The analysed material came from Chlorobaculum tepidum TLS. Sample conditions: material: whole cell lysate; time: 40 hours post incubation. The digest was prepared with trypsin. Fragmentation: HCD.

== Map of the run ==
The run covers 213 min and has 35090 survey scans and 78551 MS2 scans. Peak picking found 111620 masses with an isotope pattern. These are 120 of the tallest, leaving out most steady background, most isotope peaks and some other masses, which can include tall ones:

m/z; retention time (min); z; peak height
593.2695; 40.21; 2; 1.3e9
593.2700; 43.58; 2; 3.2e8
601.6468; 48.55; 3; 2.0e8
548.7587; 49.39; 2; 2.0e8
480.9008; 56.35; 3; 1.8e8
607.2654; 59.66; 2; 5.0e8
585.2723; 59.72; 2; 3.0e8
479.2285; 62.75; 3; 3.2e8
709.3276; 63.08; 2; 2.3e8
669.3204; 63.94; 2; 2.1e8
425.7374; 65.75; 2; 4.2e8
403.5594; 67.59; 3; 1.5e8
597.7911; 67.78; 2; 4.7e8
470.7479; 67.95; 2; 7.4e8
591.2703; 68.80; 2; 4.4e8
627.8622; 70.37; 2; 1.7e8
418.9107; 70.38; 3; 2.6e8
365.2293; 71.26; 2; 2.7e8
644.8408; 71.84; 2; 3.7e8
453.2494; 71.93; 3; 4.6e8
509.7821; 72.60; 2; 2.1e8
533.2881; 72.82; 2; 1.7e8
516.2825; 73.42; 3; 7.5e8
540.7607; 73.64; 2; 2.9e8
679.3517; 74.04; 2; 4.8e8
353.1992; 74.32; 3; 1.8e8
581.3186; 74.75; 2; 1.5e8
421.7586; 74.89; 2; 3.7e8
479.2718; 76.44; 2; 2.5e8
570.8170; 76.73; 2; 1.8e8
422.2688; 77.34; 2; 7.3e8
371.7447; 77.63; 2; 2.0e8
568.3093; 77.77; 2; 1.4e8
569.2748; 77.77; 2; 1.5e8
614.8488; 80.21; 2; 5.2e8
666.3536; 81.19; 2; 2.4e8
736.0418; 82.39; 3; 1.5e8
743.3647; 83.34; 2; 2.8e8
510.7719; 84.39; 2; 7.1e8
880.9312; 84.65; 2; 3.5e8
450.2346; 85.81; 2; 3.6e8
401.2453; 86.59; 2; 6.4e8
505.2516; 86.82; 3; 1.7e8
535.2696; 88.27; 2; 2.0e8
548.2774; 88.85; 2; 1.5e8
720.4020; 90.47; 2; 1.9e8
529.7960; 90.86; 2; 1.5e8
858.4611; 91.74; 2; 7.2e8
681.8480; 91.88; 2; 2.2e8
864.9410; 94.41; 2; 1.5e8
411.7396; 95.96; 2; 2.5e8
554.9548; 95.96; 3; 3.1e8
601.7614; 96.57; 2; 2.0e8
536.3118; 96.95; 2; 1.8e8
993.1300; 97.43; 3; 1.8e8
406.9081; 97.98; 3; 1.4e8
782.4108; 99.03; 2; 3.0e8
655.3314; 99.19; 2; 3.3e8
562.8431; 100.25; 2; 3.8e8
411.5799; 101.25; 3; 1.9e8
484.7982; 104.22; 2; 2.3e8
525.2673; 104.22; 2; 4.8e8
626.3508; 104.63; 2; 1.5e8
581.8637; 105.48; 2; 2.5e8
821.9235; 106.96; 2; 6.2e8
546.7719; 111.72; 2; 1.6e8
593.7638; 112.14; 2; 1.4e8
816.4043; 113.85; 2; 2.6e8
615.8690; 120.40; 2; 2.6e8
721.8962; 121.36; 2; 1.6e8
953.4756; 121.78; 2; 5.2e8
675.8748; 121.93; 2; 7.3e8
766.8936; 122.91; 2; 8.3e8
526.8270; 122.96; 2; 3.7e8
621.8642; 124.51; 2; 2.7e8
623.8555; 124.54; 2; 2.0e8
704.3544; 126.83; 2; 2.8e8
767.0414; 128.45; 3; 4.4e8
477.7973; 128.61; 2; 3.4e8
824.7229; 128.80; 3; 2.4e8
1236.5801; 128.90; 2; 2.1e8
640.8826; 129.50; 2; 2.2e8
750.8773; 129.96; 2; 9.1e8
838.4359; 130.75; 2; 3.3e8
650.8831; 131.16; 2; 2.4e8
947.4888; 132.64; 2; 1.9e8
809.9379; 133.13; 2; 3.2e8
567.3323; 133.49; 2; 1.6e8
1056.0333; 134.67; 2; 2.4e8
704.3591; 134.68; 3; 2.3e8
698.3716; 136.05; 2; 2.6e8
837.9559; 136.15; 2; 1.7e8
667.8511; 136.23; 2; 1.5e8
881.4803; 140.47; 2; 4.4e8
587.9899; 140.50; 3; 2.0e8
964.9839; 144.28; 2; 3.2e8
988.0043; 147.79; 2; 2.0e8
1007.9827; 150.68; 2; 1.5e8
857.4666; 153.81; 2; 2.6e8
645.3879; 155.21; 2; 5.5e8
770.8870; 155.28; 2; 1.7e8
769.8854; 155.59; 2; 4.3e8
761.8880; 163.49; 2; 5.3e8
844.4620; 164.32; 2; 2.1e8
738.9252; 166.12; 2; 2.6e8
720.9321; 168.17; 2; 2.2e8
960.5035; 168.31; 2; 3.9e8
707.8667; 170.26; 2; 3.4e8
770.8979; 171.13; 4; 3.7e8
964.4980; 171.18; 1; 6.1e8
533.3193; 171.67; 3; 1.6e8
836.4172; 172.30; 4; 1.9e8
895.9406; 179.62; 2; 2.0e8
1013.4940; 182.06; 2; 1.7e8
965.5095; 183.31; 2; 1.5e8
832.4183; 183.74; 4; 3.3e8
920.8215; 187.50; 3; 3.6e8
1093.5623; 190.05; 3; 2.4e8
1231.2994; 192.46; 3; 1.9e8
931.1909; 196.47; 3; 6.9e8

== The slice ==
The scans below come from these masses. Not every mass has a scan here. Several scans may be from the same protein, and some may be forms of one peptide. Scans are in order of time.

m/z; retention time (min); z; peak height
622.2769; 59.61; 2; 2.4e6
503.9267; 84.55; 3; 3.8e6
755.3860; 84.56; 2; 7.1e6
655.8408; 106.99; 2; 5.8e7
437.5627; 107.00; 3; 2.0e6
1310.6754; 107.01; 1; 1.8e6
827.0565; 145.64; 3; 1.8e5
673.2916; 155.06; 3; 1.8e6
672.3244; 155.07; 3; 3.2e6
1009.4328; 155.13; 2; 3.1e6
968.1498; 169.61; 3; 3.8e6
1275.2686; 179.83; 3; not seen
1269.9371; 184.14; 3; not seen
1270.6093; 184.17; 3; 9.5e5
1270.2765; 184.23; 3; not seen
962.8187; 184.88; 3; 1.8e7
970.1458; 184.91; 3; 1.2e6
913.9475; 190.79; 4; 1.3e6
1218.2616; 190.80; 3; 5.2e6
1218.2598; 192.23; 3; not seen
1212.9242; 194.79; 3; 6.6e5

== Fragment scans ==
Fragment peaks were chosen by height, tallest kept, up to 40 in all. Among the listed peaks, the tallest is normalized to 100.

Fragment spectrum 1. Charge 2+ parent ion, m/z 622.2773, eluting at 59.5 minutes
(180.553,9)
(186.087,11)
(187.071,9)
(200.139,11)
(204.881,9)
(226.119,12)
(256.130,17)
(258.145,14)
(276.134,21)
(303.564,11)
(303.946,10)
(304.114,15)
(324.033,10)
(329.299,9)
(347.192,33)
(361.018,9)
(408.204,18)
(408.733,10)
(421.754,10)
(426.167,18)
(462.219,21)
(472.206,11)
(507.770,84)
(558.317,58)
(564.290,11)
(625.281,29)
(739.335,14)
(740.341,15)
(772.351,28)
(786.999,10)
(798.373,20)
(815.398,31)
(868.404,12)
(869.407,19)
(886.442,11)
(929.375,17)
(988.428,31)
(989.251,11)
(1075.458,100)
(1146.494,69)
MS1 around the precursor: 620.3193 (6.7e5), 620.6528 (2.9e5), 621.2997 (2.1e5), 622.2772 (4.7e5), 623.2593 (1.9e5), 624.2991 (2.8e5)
Possible identities:
  PASSEFYDAEK, 0.99
From: Enolase 2 (eno2, Q8KG25)
Assignments: {"1075.458": "y(9)", "1146.494": "y(10)", "347.192": "y(3)", "988.428": "y(8)", "625.281": "y(5)", "772.351": "y(6)", "462.219": "y(4)", "426.167": "int. FYD", "256.130": "b(3)", "304.114": "int. SSE", "258.145": "y(2)-H2O", "472.206": "b(5)", "187.071": "int. DA"}

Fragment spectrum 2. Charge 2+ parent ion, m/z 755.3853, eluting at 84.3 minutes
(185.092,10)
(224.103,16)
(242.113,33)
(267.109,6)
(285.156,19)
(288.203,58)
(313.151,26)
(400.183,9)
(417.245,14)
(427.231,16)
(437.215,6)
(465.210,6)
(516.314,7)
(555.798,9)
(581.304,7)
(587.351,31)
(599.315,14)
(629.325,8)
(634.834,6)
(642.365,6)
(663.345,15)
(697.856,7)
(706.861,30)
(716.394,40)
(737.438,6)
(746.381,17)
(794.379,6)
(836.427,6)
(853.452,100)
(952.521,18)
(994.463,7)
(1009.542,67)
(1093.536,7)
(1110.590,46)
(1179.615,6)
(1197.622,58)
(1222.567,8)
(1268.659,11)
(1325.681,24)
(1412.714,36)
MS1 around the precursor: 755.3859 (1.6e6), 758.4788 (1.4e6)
Possible identities:
  PSGASTGVHEAVELR, 0.99
From: Enolase 2 (eno2, Q8KG25)
Assignments: {"853.452": "y(7)", "1009.542": "y(9)", "288.203": "y(2)", "1197.622": "y(11)", "1110.590": "y(10)", "716.394": "y(6)", "1412.714": "y(14)", "242.113": "b(3)", "587.351": "y(5)", "706.861": "y(14)++", "313.151": "b(4)", "1325.681": "y(13)", "285.156": "a(4)", "952.521": "y(8)", "746.381": "precursor-H2O++", "427.231": "y(7)++", "224.103": "b(3)-H2O", "663.345": "y(13)++", "599.315": "y(11)++", "417.245": "y(3)", "1268.659": "y(12)", "185.092": "b(2)", "555.798": "y(10)++", "400.183": "b(5)", "1222.567": "b(13)", "516.314": "y(4)", "1093.536": "b(12)", "697.856": "y(14)-H2O++", "994.463": "b(11)", "836.427": "y(7)-NH3", "634.834": "y(12)++", "1179.615": "y(11)-H2O", "794.379": "b(9)", "437.215": "int. VHEA", "267.109": "int. HE"}

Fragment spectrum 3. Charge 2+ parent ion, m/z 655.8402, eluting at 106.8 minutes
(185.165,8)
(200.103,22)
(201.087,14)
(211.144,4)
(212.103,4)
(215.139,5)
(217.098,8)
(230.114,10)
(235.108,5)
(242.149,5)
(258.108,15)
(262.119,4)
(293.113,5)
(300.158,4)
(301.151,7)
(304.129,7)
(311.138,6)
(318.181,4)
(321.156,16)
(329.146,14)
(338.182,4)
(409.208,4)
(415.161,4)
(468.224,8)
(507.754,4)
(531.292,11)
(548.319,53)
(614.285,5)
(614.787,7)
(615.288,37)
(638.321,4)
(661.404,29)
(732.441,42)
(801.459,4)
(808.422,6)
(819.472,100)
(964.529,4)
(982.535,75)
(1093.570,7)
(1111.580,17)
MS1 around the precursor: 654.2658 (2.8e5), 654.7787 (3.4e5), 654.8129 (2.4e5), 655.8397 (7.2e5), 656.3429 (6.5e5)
Possible identities:
  AGAEYSALPLYR, 0.99
From: Enolase 2 (eno2, Q8KG25)
Assignments: {"819.472": "y(7)", "982.535": "y(8)", "548.319": "y(4)", "732.441": "y(6)", "661.404": "y(5)", "200.103": "b(3)", "1111.580": "y(9)", "321.156": "y(2)-NH3", "258.108": "int. GAE", "201.087": "int. AE", "329.146": "b(4)", "531.292": "y(4)-NH3", "1093.570": "y(9)-H2O", "301.151": "a(4)", "311.138": "b(4)-H2O", "293.113": "int. EY", "338.182": "y(2)", "801.459": "y(7)-H2O", "964.529": "y(8)-H2O", "211.144": "int. LP"}

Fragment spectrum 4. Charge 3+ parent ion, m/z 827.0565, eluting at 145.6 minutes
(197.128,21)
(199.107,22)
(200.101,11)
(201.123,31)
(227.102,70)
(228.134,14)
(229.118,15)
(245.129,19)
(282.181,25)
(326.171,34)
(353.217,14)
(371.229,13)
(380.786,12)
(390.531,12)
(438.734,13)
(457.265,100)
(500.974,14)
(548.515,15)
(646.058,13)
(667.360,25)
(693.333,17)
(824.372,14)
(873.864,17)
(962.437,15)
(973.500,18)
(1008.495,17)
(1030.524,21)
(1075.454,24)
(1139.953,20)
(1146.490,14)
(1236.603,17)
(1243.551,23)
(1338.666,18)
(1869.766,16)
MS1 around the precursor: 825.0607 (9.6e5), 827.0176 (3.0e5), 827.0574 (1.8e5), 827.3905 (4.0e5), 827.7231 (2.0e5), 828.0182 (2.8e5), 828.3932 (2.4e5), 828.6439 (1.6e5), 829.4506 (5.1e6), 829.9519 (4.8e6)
Possible identities:
  GGLGDGHVMIALDPASSEFYDAEK, 0.90
From: Enolase 2 (eno2, Q8KG25)
Assignments: {"1075.454": "y(9)", "1243.551": "y(11)", "1008.495": "b(11)", "1236.603": "b(13)", "693.333": "b(8)", "1146.490": "y(10)", "824.372": "b(9)", "228.134": "b(3)"}

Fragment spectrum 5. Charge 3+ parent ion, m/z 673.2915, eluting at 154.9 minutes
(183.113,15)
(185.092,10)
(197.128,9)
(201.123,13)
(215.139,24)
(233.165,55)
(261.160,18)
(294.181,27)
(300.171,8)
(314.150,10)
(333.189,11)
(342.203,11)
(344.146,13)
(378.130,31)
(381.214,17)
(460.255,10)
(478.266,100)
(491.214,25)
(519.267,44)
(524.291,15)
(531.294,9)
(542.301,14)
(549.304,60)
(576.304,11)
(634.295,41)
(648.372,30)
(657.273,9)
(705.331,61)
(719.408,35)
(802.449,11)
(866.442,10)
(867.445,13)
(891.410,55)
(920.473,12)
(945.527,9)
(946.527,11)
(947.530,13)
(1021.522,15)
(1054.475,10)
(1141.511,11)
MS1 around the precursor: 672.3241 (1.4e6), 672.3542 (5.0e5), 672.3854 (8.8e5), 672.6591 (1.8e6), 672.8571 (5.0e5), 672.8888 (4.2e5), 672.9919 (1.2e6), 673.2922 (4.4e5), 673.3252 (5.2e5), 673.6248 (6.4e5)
Possible identities:
  ELSSEEMASYWADWASR, 0.90
From: Enolase 2 (eno2, Q8KG25)
Assignments: {"705.331": "y(6)", "891.410": "y(7)", "519.267": "y(4)", "634.295": "y(5)", "215.139": "a(2)", "333.189": "y(3)", "1141.511": "y(9)", "1054.475": "y(8)", "657.273": "b(6)-H2O"}

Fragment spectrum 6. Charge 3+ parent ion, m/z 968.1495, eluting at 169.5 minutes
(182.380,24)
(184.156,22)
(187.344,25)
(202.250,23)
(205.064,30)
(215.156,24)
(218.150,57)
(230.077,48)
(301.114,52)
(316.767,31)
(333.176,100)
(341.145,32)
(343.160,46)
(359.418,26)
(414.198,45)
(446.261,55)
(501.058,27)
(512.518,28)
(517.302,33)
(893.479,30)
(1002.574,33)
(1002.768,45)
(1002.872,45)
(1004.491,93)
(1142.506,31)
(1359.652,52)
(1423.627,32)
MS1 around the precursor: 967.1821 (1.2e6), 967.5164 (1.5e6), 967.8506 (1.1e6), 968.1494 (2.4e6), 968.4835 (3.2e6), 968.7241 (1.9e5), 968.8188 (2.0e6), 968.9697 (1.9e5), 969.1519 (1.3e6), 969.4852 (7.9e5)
Possible identities:
  AVENVNTLINDALLGM(ox)DVTEQEAIDAK, 0.60
  none of these, 0.40
From: Enolase 2 (eno2, Q8KG25), if the peptide is right
Assignments: {"333.176": "y(3)", "1004.491": "y(9)", "218.150": "y(2)", "446.261": "y(4)", "301.114": "int. NDA", "343.160": "int. VEN", "414.198": "b(4)", "517.302": "y(5)"}

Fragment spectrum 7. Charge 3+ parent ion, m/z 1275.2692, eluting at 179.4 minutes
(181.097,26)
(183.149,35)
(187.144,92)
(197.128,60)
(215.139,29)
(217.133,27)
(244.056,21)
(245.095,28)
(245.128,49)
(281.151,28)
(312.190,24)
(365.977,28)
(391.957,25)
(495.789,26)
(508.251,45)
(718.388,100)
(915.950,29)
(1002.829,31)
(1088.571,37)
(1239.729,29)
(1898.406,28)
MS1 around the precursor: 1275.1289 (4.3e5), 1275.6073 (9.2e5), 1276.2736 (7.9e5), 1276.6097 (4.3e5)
Possible identities:
  TLPVPMMNVLNGGAHADNTVDFQEFM(ox)IM(ox)PIGFER, 0.20
  TLPVPM(ox)MNVLNGGAHADNTVDFQEFM(ox)IMPIGFER, 0.10
  TLPVPMM(ox)NVLNGGAHADNTVDFQEFM(ox)IMPIGFER, 0.10
  TLPVPM(ox)MNVLNGGAHADNTVDFQEFMIM(ox)PIGFER, 0.10
  none of these, 0.50
The fragments leave the site open.
From: Enolase 2 (eno2, Q8KG25), if the peptide is right
Assignments under the best match: {"718.388": "y(6)", "187.144": "a(2)", "197.128": "b(2)-H2O", "508.251": "y(4)", "215.139": "b(2)", "245.095": "int. M(ox)P", "312.190": "b(3)"}

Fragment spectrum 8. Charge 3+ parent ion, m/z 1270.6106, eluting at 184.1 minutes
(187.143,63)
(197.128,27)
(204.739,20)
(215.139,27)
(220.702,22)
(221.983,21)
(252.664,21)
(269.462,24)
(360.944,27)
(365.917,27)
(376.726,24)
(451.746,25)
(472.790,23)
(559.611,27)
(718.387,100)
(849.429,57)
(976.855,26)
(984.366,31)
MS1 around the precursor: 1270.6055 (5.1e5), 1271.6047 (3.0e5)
Possible identities:
  TLPVPMMNVLNGGAHADNTVDFQEFM(ox)IMPIGFER picked at isotope +2, 0.20
  TLPVPM(ox)MNVLNGGAHADNTVDFQEFMIMPIGFER picked at isotope +2, 0.15
  TLPVPMM(ox)NVLNGGAHADNTVDFQEFMIMPIGFER picked at isotope +2, 0.15
  none of these, 0.50
The fragments leave the site open.
From: Enolase 2 (eno2, Q8KG25), if the peptide is right
Assignments under the best match: {"718.387": "y(6)", "187.143": "a(2)", "849.429": "y(7)", "215.139": "b(2)", "197.128": "b(2)-H2O"}

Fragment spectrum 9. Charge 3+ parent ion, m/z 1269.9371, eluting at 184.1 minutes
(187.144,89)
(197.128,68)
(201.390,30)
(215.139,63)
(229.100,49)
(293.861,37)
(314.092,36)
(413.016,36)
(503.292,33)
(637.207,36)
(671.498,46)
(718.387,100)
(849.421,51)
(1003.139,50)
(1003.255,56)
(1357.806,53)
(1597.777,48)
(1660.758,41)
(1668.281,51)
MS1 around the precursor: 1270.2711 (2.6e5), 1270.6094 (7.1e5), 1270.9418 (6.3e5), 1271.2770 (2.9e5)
Possible identities:
  TLPVPMMNVLNGGAHADNTVDFQEFM(ox)IMPIGFER, 0.25
  TLPVPMM(ox)NVLNGGAHADNTVDFQEFMIMPIGFER, 0.15
  TLPVPM(ox)MNVLNGGAHADNTVDFQEFMIMPIGFER, 0.15
  none of these, 0.45
The fragments leave the site open.
From: Enolase 2 (eno2, Q8KG25), if the peptide is right
Assignments under the best match: {"718.387": "y(6)", "187.144": "a(2)", "197.128": "b(2)-H2O", "215.139": "b(2)", "849.421": "y(7)", "229.100": "int. PM", "1660.758": "y(13)"}

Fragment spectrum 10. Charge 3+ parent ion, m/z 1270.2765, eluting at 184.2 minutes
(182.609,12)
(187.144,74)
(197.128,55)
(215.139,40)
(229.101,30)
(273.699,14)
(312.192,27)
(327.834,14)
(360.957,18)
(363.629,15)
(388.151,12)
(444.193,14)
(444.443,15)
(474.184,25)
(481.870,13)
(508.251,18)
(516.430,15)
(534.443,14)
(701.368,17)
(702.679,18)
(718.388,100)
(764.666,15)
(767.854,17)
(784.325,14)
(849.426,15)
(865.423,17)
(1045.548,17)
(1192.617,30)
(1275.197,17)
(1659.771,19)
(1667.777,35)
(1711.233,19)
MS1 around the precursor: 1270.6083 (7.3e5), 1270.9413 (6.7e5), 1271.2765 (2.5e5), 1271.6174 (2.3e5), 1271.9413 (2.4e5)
Possible identities:
  TLPVPMMNVLNGGAHADNTVDFQEFM(ox)IMPIGFER picked at isotope +1, 0.20
  TLPVPMMNVLNGGAHADNTVDFQEFMIM(ox)PIGFER picked at isotope +1, 0.15
  TLPVPM(ox)MNVLNGGAHADNTVDFQEFMIMPIGFER picked at isotope +1, 0.10
  TLPVPMM(ox)NVLNGGAHADNTVDFQEFMIMPIGFER picked at isotope +1, 0.10
  none of these, 0.45
The fragments leave the site open.
From: Enolase 2 (eno2, Q8KG25), if the peptide is right
Assignments under the best match: {"718.388": "y(6)", "187.144": "a(2)", "197.128": "b(2)-H2O", "215.139": "b(2)", "229.101": "int. PM", "1192.617": "b(11)-H2O", "312.192": "b(3)", "474.184": "int. PMMN", "508.251": "y(4)", "1045.548": "y(9)-CH4SO", "849.426": "y(7)"}

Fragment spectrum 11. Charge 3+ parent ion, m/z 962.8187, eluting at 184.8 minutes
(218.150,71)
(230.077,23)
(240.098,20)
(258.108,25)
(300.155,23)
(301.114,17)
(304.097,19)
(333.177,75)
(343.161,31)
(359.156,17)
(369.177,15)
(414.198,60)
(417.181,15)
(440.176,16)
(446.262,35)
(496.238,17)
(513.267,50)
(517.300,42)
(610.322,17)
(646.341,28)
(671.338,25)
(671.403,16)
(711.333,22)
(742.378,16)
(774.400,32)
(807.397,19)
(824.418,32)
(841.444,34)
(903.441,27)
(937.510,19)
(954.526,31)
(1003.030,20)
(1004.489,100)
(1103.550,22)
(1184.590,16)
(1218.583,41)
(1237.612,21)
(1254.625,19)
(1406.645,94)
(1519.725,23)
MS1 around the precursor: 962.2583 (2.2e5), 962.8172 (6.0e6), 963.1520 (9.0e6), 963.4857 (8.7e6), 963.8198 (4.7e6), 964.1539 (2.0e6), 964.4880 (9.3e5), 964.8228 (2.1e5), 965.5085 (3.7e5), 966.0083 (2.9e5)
Possible identities:
  AVENVNTLINDALLGMDVTEQEAIDAK, 0.99
From: Enolase 2 (eno2, Q8KG25)
Assignments: {"1004.489": "y(9)", "1406.645": "y(13)", "333.177": "y(3)", "218.150": "y(2)", "414.198": "b(4)", "513.267": "b(5)", "517.300": "y(5)", "1218.583": "y(11)", "446.262": "y(4)", "841.444": "b(8)", "824.418": "b(8)-NH3", "774.400": "y(7)", "954.526": "b(9)", "343.161": "int. VEN", "646.341": "y(6)", "903.441": "y(8)", "258.108": "int. EQ", "1519.725": "y(14)", "300.155": "b(3)", "230.077": "int. ND", "711.333": "b(7)-NH3", "1103.550": "y(10)", "1237.612": "b(12)-NH3", "240.098": "int. EQ-H2O", "1254.625": "b(12)", "304.097": "int. GMD", "301.114": "int. NDA", "496.238": "b(5)-NH3", "359.156": "int. TEQ", "417.181": "int. LGMD"}

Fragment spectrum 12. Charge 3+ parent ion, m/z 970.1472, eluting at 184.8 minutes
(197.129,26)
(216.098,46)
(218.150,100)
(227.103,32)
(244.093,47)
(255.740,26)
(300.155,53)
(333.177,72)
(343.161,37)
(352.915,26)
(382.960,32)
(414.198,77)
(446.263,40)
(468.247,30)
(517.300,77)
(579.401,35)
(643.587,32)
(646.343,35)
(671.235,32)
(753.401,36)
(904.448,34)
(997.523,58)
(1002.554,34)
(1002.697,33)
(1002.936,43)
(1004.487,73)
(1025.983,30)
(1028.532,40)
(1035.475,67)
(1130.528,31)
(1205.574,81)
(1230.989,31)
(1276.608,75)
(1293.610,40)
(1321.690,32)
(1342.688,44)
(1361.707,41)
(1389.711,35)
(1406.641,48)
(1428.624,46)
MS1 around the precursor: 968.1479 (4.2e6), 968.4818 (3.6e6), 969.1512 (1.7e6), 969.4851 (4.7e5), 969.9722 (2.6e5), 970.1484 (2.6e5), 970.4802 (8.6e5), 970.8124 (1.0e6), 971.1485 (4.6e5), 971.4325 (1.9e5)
Possible identities:
  AVENVNTLINDALLGMDVTEQEAIDAK plus a sodium ion in place of a proton (+21.982 Da), site not determined, 0.40
  none of these, 0.60
From: Enolase 2 (eno2, Q8KG25), if the peptide is right
Assignments: {"218.150": "y(2)", "1205.574": "b(11)", "414.198": "b(4)", "517.300": "y(5)", "1276.608": "b(12)", "1004.487": "y(9)", "333.177": "y(3)", "300.155": "b(3)", "1406.641": "y(13)", "244.093": "int. EN", "216.098": "int. NT", "1361.707": "a(13)", "446.263": "y(4)", "343.161": "int. VEN", "1389.711": "b(13)", "646.343": "y(6)", "1025.983": "y(19)-NH3++"}

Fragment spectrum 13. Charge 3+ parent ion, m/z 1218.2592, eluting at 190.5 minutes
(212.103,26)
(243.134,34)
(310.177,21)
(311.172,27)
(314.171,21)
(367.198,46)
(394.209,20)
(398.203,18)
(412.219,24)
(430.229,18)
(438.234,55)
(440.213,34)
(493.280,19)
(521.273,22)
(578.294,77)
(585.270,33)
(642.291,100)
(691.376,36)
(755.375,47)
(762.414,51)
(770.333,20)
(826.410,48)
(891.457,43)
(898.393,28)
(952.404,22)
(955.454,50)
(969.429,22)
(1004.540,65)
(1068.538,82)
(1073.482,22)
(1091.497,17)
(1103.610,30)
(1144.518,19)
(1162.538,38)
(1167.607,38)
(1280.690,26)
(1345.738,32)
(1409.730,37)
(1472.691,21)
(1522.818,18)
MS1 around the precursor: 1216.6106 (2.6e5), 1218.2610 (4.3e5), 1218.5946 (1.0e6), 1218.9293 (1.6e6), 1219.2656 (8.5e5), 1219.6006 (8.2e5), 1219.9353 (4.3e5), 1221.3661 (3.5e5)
Possible identities:
  GLSTAVGDEGGFAPNVESNEQAIELVIEAIGM(ox)AGYK, 0.90
From: Enolase 2 (eno2, Q8KG25)
Assignments: {"642.291": "y(6)", "1068.538": "y(10)", "578.294": "y(6)-CH4SO", "1004.540": "y(10)-CH4SO", "438.234": "y(4)", "762.414": "y(8)-CH4SO", "955.454": "y(9)", "826.410": "y(8)", "755.375": "y(7)", "367.198": "y(3)", "891.457": "y(9)-CH4SO", "1167.607": "y(11)", "1162.538": "b(13)", "1409.730": "y(13)", "691.376": "y(7)-CH4SO", "243.134": "int. IE", "440.213": "int. PNVE", "585.270": "y(5)", "1345.738": "y(13)-CH4SO", "1103.610": "y(11)-CH4SO", "311.172": "int. PNV", "212.103": "int. PN", "1280.690": "y(12)", "412.219": "b(5)-H2O", "1073.482": "b(12)-H2O", "521.273": "y(5)-CH4SO", "310.177": "y(2)", "314.171": "int. AIE", "1472.691": "b(16)", "1144.518": "b(13)-H2O", "430.229": "b(5)", "1522.818": "y(14)", "1091.497": "b(12)"}

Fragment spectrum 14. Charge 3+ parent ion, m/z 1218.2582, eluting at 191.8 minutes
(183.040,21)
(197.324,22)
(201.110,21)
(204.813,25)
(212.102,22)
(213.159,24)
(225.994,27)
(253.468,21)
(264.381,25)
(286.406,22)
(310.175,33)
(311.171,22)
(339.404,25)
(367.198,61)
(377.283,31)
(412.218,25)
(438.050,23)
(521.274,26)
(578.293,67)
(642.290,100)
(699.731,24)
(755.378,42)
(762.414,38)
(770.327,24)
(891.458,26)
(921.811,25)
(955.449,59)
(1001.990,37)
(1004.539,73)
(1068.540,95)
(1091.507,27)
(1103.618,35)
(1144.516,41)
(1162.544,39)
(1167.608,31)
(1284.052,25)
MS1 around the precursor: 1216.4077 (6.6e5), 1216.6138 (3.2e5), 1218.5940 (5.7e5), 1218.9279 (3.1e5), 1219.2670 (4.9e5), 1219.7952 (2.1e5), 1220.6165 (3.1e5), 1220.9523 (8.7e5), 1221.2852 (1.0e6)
The same precursor as scan 13. Recurring here: that scan's b(13), y(2), y(3), y(6), y(7), y(9), y(10) and y(11).
Possible identities:
  GLSTAVGDEGGFAPNVESNEQAIELVIEAIGM(ox)AGYK, 0.90
From: Enolase 2 (eno2, Q8KG25)
Assignments: {"642.290": "y(6)", "1068.540": "y(10)", "1004.539": "y(10)-CH4SO", "578.293": "y(6)-CH4SO", "367.198": "y(3)", "955.449": "y(9)", "755.378": "y(7)", "1144.516": "b(13)-H2O", "1162.544": "b(13)", "762.414": "y(8)-CH4SO", "1103.618": "y(11)-CH4SO", "310.175": "y(2)", "1167.608": "y(11)", "1091.507": "b(12)", "521.274": "y(5)-CH4SO", "891.458": "y(9)-CH4SO", "412.218": "b(5)-H2O", "213.159": "int. LV", "311.171": "int. PNV", "212.102": "int. PN"}

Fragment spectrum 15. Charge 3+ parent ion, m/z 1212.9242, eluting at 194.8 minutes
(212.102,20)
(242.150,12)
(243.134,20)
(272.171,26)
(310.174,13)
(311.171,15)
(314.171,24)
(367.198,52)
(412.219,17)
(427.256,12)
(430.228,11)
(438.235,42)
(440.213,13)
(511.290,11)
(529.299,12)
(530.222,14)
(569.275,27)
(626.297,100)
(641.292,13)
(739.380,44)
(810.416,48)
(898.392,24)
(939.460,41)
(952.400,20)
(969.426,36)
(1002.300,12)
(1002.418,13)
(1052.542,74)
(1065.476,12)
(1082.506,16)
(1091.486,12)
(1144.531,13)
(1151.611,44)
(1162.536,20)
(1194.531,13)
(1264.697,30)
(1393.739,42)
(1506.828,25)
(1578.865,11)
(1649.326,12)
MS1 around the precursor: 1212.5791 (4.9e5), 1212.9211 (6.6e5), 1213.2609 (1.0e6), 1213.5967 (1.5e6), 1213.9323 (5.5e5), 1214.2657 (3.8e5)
Compared with scan 14, the neutral mass is about 16.00 Da lighter. Recurring here: scan 14's b(13), y(2) and y(3). Shifted by that mass: that scan's y(6) to 626.297, y(7) to 739.380, y(9) to 939.460, y(10) to 1052.542, y(11) to 1151.611.
Possible identities:
  GLSTAVGDEGGFAPNVESNEQAIELVIEAIGMAGYK, 0.90
From: Enolase 2 (eno2, Q8KG25)
Assignments: {"626.297": "y(6)", "1052.542": "y(10)", "367.198": "y(3)", "810.416": "y(8)", "1151.611": "y(11)", "739.380": "y(7)", "438.235": "y(4)", "1393.739": "y(13)", "939.460": "y(9)", "1264.697": "y(12)", "569.275": "y(5)", "1506.828": "y(14)", "314.171": "int. AIE", "212.102": "int. PN", "1162.536": "b(13)", "243.134": "int. IE", "412.219": "b(5)-H2O", "311.171": "int. PNV", "641.292": "int. PNVESN", "440.213": "int. PNVE", "1144.531": "b(13)-H2O", "310.174": "y(2)", "529.299": "b(6)", "242.150": "int. AIG", "427.256": "int. AIEL", "430.228": "b(5)", "511.290": "b(6)-H2O"}

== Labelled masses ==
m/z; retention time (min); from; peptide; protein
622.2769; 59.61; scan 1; PASSEFYDAEK; eno2
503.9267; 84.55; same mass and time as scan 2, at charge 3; PSGASTGVHEAVELR; eno2
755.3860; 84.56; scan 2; PSGASTGVHEAVELR; eno2
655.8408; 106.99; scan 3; AGAEYSALPLYR; eno2
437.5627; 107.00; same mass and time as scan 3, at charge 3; AGAEYSALPLYR; eno2
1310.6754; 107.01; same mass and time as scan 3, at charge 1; AGAEYSALPLYR; eno2
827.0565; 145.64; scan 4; GGLGDGHVMIALDPASSEFYDAEK; eno2
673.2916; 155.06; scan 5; ELSSEEMASYWADWASR; eno2
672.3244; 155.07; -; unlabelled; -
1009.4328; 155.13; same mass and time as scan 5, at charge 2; ELSSEEMASYWADWASR; eno2
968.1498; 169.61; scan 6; AVENVNTLINDALLGM(ox)DVTEQEAIDAK (uncertain); eno2, if the peptide is right
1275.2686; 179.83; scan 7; TLPVPMMNVLNGGAHADNTVDFQEFM(ox)IM(ox)PIGFER (only a guess); eno2, if the peptide is right
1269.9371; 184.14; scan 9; TLPVPMMNVLNGGAHADNTVDFQEFM(ox)IMPIGFER (only a guess); eno2, if the peptide is right
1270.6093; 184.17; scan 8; TLPVPMMNVLNGGAHADNTVDFQEFM(ox)IMPIGFER picked at isotope +2 (only a guess); eno2, if the peptide is right
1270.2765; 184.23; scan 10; TLPVPMMNVLNGGAHADNTVDFQEFM(ox)IMPIGFER picked at isotope +1 (only a guess); eno2, if the peptide is right
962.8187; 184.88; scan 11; AVENVNTLINDALLGMDVTEQEAIDAK; eno2
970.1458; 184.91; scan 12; AVENVNTLINDALLGMDVTEQEAIDAK with a sodium ion in place of a proton (+21.982 Da) (unlocalised) (only a guess); eno2, if the peptide is right
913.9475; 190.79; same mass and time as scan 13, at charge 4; GLSTAVGDEGGFAPNVESNEQAIELVIEAIGM(ox)AGYK; eno2
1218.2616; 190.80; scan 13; GLSTAVGDEGGFAPNVESNEQAIELVIEAIGM(ox)AGYK; eno2
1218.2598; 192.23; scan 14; GLSTAVGDEGGFAPNVESNEQAIELVIEAIGM(ox)AGYK; eno2
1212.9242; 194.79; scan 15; GLSTAVGDEGGFAPNVESNEQAIELVIEAIGMAGYK; eno2

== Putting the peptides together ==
- Scans 1, 2, 3, 4, 5, 11, 13, 14 and 15: 7 peptides of Enolase 2 (eno2, Q8KG25). These scans cover residues 37-51, 66-92, 120-131, 196-231, 239-262 and 274-290 of its 437 residues. Scans 6, 7, 8, 9, 10 and 12 may belong here too.